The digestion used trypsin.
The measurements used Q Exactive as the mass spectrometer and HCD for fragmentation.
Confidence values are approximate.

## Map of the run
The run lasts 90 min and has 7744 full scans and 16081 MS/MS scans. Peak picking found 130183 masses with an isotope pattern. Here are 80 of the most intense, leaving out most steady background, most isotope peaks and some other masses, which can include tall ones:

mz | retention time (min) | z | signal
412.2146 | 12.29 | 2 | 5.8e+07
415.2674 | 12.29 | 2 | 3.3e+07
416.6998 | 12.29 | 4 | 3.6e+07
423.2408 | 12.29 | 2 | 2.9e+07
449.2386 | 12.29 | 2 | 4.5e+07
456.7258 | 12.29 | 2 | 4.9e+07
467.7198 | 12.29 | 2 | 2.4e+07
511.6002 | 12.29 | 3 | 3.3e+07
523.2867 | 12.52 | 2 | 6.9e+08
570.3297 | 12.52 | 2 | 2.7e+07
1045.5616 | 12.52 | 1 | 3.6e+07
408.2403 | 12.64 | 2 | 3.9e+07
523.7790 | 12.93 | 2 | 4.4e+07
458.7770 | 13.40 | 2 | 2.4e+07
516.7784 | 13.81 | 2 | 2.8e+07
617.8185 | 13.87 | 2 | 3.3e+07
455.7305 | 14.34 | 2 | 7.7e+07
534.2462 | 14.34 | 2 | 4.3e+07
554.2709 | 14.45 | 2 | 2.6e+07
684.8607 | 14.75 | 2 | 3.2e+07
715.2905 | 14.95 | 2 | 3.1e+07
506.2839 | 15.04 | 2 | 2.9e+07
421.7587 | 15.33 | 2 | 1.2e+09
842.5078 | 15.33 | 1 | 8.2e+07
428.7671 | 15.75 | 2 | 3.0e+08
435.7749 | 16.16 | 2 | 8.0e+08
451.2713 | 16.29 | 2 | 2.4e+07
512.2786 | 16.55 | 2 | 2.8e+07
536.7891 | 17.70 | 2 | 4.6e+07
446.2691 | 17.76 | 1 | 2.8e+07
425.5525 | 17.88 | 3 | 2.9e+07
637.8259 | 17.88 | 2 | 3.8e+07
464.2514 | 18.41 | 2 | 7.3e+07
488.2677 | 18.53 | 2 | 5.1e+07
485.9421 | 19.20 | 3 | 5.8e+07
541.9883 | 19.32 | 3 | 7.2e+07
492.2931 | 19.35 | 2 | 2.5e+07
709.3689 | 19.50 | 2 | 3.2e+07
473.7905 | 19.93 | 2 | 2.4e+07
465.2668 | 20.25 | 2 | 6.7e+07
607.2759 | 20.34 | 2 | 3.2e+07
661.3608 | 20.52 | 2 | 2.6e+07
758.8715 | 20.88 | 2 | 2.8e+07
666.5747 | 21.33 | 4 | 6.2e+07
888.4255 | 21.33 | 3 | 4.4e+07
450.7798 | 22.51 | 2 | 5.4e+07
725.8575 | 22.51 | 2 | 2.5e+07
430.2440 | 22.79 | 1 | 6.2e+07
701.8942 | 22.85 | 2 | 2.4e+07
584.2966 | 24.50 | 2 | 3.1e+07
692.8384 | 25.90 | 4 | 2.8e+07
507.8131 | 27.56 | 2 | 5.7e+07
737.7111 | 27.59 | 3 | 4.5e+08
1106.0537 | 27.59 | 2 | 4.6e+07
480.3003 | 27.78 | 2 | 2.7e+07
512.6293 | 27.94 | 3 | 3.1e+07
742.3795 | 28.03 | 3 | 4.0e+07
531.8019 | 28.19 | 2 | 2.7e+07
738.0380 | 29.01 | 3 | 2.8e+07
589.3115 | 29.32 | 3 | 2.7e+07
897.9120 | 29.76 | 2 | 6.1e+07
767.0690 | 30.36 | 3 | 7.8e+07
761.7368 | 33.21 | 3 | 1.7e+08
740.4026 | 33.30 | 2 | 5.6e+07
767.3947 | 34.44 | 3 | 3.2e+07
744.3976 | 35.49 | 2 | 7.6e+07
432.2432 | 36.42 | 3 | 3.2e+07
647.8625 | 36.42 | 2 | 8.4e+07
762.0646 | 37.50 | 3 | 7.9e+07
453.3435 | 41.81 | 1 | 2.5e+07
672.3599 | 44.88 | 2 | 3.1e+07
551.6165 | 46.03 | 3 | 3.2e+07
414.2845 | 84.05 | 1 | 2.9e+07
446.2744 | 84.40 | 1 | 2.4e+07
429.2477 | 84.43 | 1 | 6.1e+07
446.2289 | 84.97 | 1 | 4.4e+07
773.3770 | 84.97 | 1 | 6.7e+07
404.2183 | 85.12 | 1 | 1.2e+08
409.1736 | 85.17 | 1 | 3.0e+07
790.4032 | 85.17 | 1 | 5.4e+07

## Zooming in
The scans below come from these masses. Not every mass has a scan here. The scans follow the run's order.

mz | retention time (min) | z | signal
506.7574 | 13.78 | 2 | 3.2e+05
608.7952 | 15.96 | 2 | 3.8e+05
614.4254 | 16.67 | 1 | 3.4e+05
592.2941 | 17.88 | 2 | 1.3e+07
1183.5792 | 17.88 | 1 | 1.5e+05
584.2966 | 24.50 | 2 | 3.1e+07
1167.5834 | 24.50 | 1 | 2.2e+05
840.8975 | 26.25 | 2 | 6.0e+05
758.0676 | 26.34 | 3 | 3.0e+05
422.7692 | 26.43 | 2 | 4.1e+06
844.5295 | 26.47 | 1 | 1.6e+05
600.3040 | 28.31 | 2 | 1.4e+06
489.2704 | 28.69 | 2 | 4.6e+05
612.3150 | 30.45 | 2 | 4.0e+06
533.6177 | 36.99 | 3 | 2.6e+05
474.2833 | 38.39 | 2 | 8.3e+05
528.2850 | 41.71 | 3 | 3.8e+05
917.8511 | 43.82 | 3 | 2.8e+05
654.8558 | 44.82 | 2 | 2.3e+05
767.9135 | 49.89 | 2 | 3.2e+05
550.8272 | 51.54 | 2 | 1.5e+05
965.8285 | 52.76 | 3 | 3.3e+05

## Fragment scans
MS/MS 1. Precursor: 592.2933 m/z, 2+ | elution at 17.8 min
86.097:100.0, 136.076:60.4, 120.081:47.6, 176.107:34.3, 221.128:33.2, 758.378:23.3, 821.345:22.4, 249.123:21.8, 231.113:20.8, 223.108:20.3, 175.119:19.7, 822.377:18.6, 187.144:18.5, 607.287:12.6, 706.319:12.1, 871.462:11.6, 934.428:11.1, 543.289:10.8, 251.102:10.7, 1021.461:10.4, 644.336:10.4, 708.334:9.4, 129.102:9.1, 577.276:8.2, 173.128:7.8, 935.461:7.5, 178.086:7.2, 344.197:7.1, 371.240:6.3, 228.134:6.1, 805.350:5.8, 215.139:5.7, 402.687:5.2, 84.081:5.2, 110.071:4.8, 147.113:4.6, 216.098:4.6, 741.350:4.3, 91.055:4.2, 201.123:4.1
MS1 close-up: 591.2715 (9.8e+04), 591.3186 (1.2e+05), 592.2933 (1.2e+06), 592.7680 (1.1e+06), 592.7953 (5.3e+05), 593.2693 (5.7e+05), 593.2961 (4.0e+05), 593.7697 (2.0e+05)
Rank 1: FTINTGDM(ox)IR
Confidence in the match: 99%
Marked peaks: 86.097 [immonium L/I], 120.081 [immonium F], 221.128 [a2+], 758.378 [y7-CH4SO+], 249.123 [b2+], 231.113 [b2-H2O+], 175.119 [y1+], 822.377 [y7+], 187.144 [int TI-CO], 607.287 [y5+], 871.462 [y8-CH4SO+], 543.289 [y5-CH4SO+], 644.336 [y6-CH4SO+], 708.334 [y6+], 935.461 [y8+], 344.197 [b3-H2O+], 371.240 [y3-CH4SO+], 228.134 [int IN], 805.350 [y7-NH3+], 215.139 [int TI], 402.687 [y7-H2O++], 216.098 [int NT]
Looks chimeric with: YSIDEC(cam)LER, charge 2, m/z 592.77; its peaks: 251.102 [b2+], 577.276 [y4+], 706.319 [y5+], 821.345 [y6+], 934.428 [y7+], 1021.461 [y8+]

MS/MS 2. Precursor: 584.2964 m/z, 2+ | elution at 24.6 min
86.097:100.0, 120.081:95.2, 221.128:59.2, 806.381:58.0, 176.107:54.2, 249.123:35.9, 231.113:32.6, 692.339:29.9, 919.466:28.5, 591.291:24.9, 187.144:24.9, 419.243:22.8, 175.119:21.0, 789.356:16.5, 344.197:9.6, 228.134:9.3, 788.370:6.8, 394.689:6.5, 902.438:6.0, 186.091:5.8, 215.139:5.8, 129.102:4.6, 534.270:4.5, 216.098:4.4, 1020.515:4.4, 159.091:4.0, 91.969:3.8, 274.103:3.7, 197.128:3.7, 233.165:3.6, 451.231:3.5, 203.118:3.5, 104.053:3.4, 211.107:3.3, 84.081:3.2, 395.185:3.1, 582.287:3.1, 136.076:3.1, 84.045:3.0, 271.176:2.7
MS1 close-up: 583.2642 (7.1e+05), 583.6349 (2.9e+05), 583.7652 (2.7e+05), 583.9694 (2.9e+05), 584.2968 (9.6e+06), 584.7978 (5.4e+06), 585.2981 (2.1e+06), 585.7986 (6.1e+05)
Relative to scan 1, this peptide measures about 15.99 Da lighter. The peaks in common include that scan's b2+ and y1+. Moved by the same mass: scan 1's y5+ to 591.291, y6+ to 692.339, y7+ to 806.381, y8+ to 919.466.
Rank 1: FTINTGDMIR
Confidence in the match: 99%
Marked peaks: 86.097 [immonium L/I], 120.081 [immonium F], 221.128 [a2+], 806.381 [y7+], 249.123 [b2+], 231.113 [b2-H2O+], 692.339 [y6+], 919.466 [y8+], 591.291 [y5+], 187.144 [int TI-CO], 419.243 [y3+], 175.119 [y1+], 789.356 [y7-NH3+], 344.197 [b3-H2O+], 228.134 [int IN], 788.370 [y7-H2O+], 394.689 [y7-H2O++], 902.438 [y8-NH3+], 215.139 [int TI], 534.270 [y4+], 216.098 [int NT], 1020.515 [y9+], 274.103 [int TGD], 197.128 [int TI-H2O], 451.231 [y8-H2O++], 104.053 [immonium M], 395.185 [y7-NH3++], 271.176 [y2-NH3+]

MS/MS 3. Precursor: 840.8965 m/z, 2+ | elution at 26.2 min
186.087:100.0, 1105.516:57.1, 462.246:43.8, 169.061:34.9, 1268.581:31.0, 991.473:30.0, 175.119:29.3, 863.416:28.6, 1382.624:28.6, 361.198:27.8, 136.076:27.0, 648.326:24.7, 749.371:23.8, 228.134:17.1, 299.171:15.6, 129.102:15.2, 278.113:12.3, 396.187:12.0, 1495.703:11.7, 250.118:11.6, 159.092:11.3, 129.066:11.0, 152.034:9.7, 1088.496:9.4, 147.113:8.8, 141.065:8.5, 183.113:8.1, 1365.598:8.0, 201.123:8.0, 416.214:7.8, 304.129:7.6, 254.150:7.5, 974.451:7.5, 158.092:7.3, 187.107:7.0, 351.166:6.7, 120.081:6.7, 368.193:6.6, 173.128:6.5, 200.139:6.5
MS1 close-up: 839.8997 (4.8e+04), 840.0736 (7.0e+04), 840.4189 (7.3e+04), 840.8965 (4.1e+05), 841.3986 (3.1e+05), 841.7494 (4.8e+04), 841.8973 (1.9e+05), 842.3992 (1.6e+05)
Rank 1: GQLNYNQNTWTWR
Confidence in the match: 99%
Marked peaks: 186.087 [b2+], 1105.516 [y8+], 462.246 [y3+], 169.061 [b2-NH3+], 1268.581 [y9+], 991.473 [y7+], 175.119 [y1+], 863.416 [y6+], 1382.624 [y10+], 361.198 [y2+], 136.076 [immonium Y], 648.326 [y4+], 749.371 [y5+], 228.134 [int LN], 299.171 [b3+], 278.113 [int NY], 396.187 [b4-NH3+], 1495.703 [y11+], 250.118 [int NY-CO], 159.092 [immonium W], 1088.496 [y8-NH3+], 1365.598 [y10-NH3+], 974.451 [y7-NH3+], 158.092 [a2+], 200.139 [int LN-CO]

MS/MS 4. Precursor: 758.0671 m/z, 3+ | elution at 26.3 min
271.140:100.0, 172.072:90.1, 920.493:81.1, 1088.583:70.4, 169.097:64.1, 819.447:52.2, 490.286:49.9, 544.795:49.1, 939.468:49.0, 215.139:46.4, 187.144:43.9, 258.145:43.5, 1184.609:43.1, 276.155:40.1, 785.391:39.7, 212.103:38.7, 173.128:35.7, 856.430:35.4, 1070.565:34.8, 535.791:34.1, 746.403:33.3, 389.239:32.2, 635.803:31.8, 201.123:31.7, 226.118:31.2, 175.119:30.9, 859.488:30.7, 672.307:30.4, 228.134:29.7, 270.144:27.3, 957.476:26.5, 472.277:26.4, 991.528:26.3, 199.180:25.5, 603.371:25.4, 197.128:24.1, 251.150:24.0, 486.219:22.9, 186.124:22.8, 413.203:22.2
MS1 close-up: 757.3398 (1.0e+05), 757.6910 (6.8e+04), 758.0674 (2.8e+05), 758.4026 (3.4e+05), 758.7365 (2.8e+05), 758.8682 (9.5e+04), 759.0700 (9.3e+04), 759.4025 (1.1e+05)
Rank 1: unknown

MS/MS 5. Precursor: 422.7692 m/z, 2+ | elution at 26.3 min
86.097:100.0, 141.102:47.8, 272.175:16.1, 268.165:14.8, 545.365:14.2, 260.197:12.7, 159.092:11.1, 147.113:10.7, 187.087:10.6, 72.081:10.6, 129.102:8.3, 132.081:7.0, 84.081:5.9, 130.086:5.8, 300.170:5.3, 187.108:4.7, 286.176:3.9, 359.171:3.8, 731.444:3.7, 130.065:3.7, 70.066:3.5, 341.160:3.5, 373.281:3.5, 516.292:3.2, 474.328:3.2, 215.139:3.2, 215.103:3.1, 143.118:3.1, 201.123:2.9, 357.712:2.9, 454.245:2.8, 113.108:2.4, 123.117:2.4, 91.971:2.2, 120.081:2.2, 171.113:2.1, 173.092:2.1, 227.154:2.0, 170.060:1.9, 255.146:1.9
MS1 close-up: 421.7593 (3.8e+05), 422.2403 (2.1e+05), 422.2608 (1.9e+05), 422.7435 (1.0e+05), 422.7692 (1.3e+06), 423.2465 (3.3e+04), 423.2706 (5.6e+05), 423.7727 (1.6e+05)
Rank 1: LWATILK
Confidence in the match: 95%
Marked peaks: 86.097 [immonium L/I], 272.175 [a2+], 268.165 [int ATI-H2O], 545.365 [y5+], 260.197 [y2+], 159.092 [immonium W], 147.113 [y1+], 129.102 [y1-H2O+], 84.081 [immonium K-NH3], 130.086 [y1-NH3+], 300.170 [b2+], 286.176 [int ATI], 359.171 [int WAT], 731.444 [y6+], 341.160 [int WAT-H2O], 373.281 [y3+], 474.328 [y4+], 215.139 [int TI], 357.712 [y6-NH3++], 454.245 [b4-H2O+], 173.092 [int AT]

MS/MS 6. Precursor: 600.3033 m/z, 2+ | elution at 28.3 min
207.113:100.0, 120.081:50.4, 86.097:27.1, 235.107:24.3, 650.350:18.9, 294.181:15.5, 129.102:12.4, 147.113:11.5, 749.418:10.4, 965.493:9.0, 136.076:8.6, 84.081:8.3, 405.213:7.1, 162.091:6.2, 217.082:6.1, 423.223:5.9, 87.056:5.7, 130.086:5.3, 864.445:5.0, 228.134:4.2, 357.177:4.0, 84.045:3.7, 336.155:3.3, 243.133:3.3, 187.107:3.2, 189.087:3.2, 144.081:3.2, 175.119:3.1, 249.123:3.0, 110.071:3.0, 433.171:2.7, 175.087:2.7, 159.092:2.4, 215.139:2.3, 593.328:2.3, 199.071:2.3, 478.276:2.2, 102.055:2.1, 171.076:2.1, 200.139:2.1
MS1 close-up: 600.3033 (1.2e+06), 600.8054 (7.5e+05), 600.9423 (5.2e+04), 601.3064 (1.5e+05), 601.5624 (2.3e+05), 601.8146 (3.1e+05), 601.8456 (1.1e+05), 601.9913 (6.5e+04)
Rank 1: SFTDVGGIEFK
Confidence in the match: 99%
Marked peaks: 207.113 [a2+], 120.081 [immonium F], 86.097 [immonium L/I], 235.107 [b2+], 650.350 [y6+], 294.181 [y2+], 129.102 [y1-H2O+], 147.113 [y1+], 749.418 [y7+], 965.493 [y9+], 84.081 [immonium K-NH3], 405.213 [y3-H2O+], 217.082 [int TD], 423.223 [y3+], 130.086 [y1-NH3+], 864.445 [y8+], 228.134 [int GGI], 357.177 [int GGIE], 84.045 [immonium E-H2O], 336.155 [b3+], 243.133 [int IE], 189.087 [int TD-CO], 249.123 [int FT], 433.171 [b4-H2O+], 215.139 [int IE-CO], 593.328 [y5+], 199.071 [int TD-H2O], 102.055 [immonium E]

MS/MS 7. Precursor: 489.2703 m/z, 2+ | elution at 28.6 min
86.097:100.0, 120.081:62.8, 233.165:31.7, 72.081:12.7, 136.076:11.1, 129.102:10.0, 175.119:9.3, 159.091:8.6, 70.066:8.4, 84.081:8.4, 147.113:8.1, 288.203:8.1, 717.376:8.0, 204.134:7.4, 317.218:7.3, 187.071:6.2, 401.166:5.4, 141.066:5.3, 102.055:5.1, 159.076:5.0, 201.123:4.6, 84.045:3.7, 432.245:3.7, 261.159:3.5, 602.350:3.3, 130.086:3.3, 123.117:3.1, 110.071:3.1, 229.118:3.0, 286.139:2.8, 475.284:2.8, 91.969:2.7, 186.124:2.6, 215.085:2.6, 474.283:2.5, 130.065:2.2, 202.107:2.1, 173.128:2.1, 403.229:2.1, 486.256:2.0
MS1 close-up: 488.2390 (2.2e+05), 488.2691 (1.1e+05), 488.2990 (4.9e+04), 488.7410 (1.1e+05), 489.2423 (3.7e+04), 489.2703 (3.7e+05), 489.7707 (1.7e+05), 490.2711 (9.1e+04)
Rank 1: LFDGIDLGK
Confidence in the match: 90%
Marked peaks: 86.097 [immonium L/I], 120.081 [immonium F], 233.165 [a2+], 129.102 [y1-H2O+], 84.081 [immonium K-NH3], 147.113 [y1+], 717.376 [y7+], 204.134 [y2+], 317.218 [y3+], 401.166 [int DGID], 201.123 [int ID-CO], 432.245 [y4+], 261.159 [b2+], 602.350 [y6+], 130.086 [y1-NH3+], 229.118 [int ID], 286.139 [int DGI], 186.124 [y2-H2O+]

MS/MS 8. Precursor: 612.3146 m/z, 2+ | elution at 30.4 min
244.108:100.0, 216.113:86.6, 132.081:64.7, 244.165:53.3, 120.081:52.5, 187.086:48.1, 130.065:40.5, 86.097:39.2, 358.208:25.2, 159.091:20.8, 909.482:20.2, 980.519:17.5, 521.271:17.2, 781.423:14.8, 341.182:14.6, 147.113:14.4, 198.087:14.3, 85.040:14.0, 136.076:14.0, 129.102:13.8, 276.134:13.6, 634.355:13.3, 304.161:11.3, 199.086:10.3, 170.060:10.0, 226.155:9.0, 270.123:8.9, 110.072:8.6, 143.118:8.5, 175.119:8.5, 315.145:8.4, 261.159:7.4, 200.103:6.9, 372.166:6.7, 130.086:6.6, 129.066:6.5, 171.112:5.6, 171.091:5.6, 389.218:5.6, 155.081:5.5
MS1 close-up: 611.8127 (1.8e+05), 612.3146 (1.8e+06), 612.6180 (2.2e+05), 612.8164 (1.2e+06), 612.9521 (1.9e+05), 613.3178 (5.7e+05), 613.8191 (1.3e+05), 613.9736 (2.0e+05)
Rank 1: GWAGAFLYNPK
Confidence in the match: 99%
Marked peaks: 244.108 [b2+], 216.113 [a2+], 244.165 [y2+], 120.081 [immonium F], 86.097 [immonium L/I], 358.208 [y3+], 159.091 [immonium W], 909.482 [y8+], 980.519 [y9+], 521.271 [y4+], 781.423 [y6+], 341.182 [y3-NH3+], 147.113 [y1+], 136.076 [immonium Y], 129.102 [y1-H2O+], 276.134 [int GAF], 634.355 [y5+], 226.155 [y2-H2O+], 315.145 [b3+], 261.159 [int FL], 200.103 [int AGA], 372.166 [b4+], 130.086 [y1-NH3+], 129.066 [int AG], 389.218 [int GAFL]

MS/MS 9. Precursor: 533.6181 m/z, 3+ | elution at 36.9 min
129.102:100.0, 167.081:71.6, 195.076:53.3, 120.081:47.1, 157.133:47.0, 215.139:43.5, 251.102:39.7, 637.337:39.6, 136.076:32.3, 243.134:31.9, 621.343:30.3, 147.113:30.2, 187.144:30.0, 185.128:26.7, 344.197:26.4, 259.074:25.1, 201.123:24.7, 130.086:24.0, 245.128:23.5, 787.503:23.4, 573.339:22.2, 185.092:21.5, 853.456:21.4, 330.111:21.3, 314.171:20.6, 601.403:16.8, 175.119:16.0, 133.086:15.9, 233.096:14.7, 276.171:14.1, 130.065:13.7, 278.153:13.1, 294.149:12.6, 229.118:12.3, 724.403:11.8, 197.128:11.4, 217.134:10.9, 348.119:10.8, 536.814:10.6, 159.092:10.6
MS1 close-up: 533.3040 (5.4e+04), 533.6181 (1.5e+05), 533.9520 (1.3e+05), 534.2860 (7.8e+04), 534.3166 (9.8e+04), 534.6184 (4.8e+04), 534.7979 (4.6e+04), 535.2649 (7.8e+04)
Rank 1: EM(ox)AIELFKPFVMK
Confidence in the match: 90%
Marked peaks: 129.102 [y1-H2O+], 120.081 [immonium F], 621.343 [y5+], 147.113 [y1+], 259.074 [b2-H2O+], 130.086 [y1-NH3+], 330.111 [b3-H2O+], 278.153 [y2+], 348.119 [b3+]

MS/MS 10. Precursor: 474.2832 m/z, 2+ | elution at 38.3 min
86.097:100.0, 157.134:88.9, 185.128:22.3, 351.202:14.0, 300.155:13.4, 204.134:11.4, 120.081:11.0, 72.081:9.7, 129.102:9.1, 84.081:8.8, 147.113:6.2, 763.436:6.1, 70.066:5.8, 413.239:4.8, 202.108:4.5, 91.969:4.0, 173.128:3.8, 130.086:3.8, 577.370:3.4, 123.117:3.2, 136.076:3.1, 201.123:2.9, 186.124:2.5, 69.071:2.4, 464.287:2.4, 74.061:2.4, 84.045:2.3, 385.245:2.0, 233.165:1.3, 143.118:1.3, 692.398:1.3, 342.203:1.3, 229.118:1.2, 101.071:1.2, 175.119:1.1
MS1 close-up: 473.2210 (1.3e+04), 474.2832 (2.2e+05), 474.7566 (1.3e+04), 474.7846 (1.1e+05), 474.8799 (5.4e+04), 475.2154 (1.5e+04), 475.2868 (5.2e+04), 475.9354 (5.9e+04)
Rank 1: AIAEVLFGK
Confidence in the match: 99%
Marked peaks: 86.097 [immonium L/I], 157.134 [a2+], 185.128 [b2+], 351.202 [y3+], 300.155 [int AEV], 204.134 [y2+], 120.081 [immonium F], 72.081 [immonium V], 129.102 [y1-H2O+], 84.081 [immonium K-NH3], 147.113 [y1+], 763.436 [y7+], 413.239 [int IAEV], 130.086 [y1-NH3+], 201.123 [int EV-CO], 186.124 [y2-H2O+], 464.287 [y4+], 84.045 [immonium E-H2O], 692.398 [y6+], 342.203 [int EVL], 229.118 [int EV]

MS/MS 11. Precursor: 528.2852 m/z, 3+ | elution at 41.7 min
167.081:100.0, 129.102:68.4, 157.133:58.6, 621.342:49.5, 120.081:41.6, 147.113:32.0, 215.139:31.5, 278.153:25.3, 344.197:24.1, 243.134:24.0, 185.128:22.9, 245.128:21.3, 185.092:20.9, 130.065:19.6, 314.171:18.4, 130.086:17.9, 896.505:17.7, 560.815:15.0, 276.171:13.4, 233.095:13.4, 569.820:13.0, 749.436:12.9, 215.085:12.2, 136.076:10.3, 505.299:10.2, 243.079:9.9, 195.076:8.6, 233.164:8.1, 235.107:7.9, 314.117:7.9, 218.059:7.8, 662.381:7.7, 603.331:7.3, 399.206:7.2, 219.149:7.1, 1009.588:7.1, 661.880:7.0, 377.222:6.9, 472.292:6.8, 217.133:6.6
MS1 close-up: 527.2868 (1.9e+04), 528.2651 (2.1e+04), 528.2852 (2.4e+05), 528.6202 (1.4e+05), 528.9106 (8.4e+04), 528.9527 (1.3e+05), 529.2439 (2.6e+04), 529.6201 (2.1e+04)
Rank 1: EMAIELFKPFVMK
Confidence in the match: 50%
Alternative assignments: EMALELFKPFVMK (50%)
Marked peaks, taking the likeliest candidate: 129.102 [y1-H2O+], 621.342 [y5+], 120.081 [immonium F], 147.113 [y1+], 278.153 [y2+], 344.197 [int PFV], 314.171 [int AIE], 130.086 [y1-NH3+], 896.505 [y7+], 560.815 [y9-H2O++], 233.095 [a2+], 569.820 [y9++], 749.436 [y6+], 505.299 [y8++], 243.079 [b2-H2O+], 314.117 [b3-H2O+], 662.381 [y11++ isotope], 1009.588 [y8+], 661.880 [y11++], 377.222 [y3+], 472.292 [int KPFV]

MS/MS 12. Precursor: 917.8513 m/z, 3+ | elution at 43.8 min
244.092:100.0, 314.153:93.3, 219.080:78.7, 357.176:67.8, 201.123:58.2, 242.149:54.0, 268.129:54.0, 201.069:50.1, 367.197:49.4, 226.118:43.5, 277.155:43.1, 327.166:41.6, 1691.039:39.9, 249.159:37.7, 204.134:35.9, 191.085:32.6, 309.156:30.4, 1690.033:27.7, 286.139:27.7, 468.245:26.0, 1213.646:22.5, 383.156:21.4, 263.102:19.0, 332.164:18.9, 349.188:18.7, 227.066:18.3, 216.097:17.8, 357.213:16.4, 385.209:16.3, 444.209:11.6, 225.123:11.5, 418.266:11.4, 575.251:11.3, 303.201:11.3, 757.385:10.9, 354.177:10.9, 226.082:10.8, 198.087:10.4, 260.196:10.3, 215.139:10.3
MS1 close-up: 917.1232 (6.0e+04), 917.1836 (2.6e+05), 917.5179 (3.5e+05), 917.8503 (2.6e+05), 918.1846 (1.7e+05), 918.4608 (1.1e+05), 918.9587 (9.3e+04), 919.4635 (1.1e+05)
Rank 1: MSIQDPSTVTPQQLINIRPIVASIK at M+2
Confidence in the match: 85%
Marked peaks: 314.153 [b3-H2O+], 219.080 [b2+], 357.176 [int IQD], 201.123 [y4-NH3++], 268.129 [int PST-H2O], 201.069 [b2-H2O+], 327.166 [int TPQ], 1691.039 [y15+ isotope], 191.085 [a2+], 309.156 [int TPQ-H2O], 1690.033 [y15+], 286.139 [int PST], 332.164 [b3+], 385.209 [int PSTV], 444.209 [int SIQD], 418.266 [y4+], 575.251 [b5+], 354.177 [int PQQ], 260.196 [y2+]

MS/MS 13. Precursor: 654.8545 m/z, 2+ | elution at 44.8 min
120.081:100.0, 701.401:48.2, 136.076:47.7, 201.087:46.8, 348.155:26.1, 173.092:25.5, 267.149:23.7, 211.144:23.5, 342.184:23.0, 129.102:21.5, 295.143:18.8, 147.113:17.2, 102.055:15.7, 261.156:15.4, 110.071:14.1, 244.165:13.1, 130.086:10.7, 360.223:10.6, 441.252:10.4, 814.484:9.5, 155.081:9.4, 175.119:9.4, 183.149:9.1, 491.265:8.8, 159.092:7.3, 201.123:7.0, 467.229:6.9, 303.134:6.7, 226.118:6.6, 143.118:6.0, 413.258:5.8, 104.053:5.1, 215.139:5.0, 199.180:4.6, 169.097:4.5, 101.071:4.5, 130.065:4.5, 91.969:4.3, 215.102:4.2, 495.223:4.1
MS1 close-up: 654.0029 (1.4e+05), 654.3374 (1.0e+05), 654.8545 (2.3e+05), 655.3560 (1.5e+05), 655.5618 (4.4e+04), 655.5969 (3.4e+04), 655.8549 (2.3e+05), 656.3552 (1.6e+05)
Rank 1: AEFFIPLMVNK
Confidence in the match: 99%
Marked peaks: 120.081 [immonium F], 701.401 [y6+], 201.087 [b2+], 348.155 [b3+], 173.092 [a2+], 267.149 [int FF-CO], 211.144 [int IP], 342.184 [int PLM], 129.102 [y1-H2O+], 295.143 [int FF], 147.113 [y1+], 102.055 [immonium E], 261.156 [y2+], 130.086 [y1-NH3+], 360.223 [y3+], 441.252 [int PLMV], 814.484 [y7+], 183.149 [int IP-CO], 491.265 [y4+], 467.229 [a4+], 104.053 [immonium M], 495.223 [b4+]

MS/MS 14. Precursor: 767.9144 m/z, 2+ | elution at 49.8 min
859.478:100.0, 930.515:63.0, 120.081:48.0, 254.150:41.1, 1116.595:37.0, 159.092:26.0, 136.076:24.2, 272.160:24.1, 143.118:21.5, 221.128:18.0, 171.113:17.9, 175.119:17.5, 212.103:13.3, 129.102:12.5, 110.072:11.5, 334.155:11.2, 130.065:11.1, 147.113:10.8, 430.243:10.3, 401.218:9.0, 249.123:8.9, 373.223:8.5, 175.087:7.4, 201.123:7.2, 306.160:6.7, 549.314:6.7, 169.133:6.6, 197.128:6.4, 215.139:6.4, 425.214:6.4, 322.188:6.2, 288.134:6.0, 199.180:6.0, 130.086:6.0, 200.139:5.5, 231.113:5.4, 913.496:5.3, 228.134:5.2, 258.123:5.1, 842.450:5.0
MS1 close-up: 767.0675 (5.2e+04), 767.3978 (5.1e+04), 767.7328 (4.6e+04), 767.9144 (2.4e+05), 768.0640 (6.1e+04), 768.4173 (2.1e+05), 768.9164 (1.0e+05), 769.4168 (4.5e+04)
Rank 1: GLTFWAPNVNIFR
Confidence in the match: 99%
Marked peaks: 859.478 [y7+], 930.515 [y8+], 120.081 [immonium F], 254.150 [b3-H2O+], 1116.595 [y9+], 159.092 [immonium W], 272.160 [b3+], 143.118 [a2+], 221.128 [int TF-CO], 171.113 [b2+], 175.119 [y1+], 212.103 [int PN], 334.155 [int FW], 430.243 [y7++], 401.218 [b4-H2O+], 249.123 [int TF], 306.160 [int FW-CO], 549.314 [y4+], 197.128 [int LT-H2O], 215.139 [int LT], 425.214 [int PNVN], 322.188 [y2+], 200.139 [int NI-CO], 231.113 [int TF-H2O], 913.496 [y8-NH3+], 228.134 [int NI], 258.123 [int WA], 842.450 [y7-NH3+]

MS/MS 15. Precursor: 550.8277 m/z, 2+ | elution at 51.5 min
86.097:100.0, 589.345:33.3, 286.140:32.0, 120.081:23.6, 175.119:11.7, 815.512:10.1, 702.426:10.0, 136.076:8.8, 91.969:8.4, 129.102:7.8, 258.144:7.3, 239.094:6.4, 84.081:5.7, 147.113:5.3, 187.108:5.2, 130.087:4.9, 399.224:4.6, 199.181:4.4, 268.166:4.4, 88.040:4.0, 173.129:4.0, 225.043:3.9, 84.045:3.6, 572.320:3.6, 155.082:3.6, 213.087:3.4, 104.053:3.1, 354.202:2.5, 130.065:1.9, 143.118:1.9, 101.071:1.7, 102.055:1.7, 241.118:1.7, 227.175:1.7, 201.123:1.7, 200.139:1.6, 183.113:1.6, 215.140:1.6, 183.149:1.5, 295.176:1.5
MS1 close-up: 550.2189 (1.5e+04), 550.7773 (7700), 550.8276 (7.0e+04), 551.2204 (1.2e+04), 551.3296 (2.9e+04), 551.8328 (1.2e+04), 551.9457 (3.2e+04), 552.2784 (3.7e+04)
Rank 1: DGLLLPGLFR
Confidence in the match: 65%
Marked peaks: 86.097 [immonium L/I], 589.345 [y5+], 286.140 [b3+], 120.081 [immonium F], 175.119 [y1+], 815.512 [y7+], 702.426 [y6+], 258.144 [a3+], 399.224 [b4+], 199.181 [int LL-CO], 268.166 [int LPG], 88.040 [a1+], 572.320 [y5-NH3+], 155.082 [int PG], 227.175 [int LL], 295.176 [y5++]

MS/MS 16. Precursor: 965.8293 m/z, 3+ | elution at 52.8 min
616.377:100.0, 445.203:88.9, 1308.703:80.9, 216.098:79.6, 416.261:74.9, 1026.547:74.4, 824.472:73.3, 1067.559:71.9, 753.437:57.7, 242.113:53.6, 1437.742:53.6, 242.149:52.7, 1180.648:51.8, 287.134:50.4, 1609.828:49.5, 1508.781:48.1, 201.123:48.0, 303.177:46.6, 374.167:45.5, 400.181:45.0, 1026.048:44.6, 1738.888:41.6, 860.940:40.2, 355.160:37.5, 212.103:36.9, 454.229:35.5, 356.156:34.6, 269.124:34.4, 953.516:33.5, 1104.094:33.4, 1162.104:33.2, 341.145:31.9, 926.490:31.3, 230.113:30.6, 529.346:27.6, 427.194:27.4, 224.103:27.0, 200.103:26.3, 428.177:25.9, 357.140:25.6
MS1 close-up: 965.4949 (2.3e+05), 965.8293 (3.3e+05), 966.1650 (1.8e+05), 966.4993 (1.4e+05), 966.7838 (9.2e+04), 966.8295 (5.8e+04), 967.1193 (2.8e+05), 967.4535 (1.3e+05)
Rank 1: ASSNAQDGISLIQTAEGALNEAHSILQR at M+1
Confidence in the match: 90%
Marked peaks: 616.377 [y5+], 1308.703 [y12+], 416.261 [y3+], 1026.547 [y19++ isotope], 824.472 [y7+], 1067.559 [y9+], 753.437 [y6+], 1437.742 [y13+], 242.149 [int IQ], 1180.648 [y10+], 1609.828 [y15+], 1508.781 [y14+], 201.123 [int IS], 303.177 [y2+], 1026.048 [y19++], 860.940 [y16-NH3++], 212.103 [int QT-H2O], 953.516 [y8+], 230.113 [int QT], 529.346 [y4+], 200.103 [int AQ]

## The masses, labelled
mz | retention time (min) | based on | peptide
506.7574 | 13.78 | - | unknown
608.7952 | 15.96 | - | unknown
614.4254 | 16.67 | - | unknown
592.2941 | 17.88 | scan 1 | FTINTGDM(ox)IR
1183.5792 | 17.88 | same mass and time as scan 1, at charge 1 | FTINTGDM(ox)IR
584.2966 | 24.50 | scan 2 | FTINTGDMIR
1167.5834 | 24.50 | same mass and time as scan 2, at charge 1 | FTINTGDMIR
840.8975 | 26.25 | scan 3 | GQLNYNQNTWTWR
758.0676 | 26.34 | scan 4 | unknown
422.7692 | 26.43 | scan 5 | LWATILK
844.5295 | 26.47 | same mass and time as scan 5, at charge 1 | LWATILK
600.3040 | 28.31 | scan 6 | SFTDVGGIEFK
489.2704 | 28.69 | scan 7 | LFDGIDLGK
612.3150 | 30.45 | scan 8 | GWAGAFLYNPK
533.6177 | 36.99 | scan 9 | EM(ox)AIELFKPFVMK
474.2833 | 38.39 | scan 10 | AIAEVLFGK
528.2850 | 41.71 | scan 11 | EMAIELFKPFVMK (I or L uncertain)
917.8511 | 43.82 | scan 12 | MSIQDPSTVTPQQLINIRPIVASIK at M+2
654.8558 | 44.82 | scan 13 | AEFFIPLMVNK
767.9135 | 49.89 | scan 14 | GLTFWAPNVNIFR
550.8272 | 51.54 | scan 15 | DGLLLPGLFR (uncertain)
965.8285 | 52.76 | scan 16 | ASSNAQDGISLIQTAEGALNEAHSILQR at M+1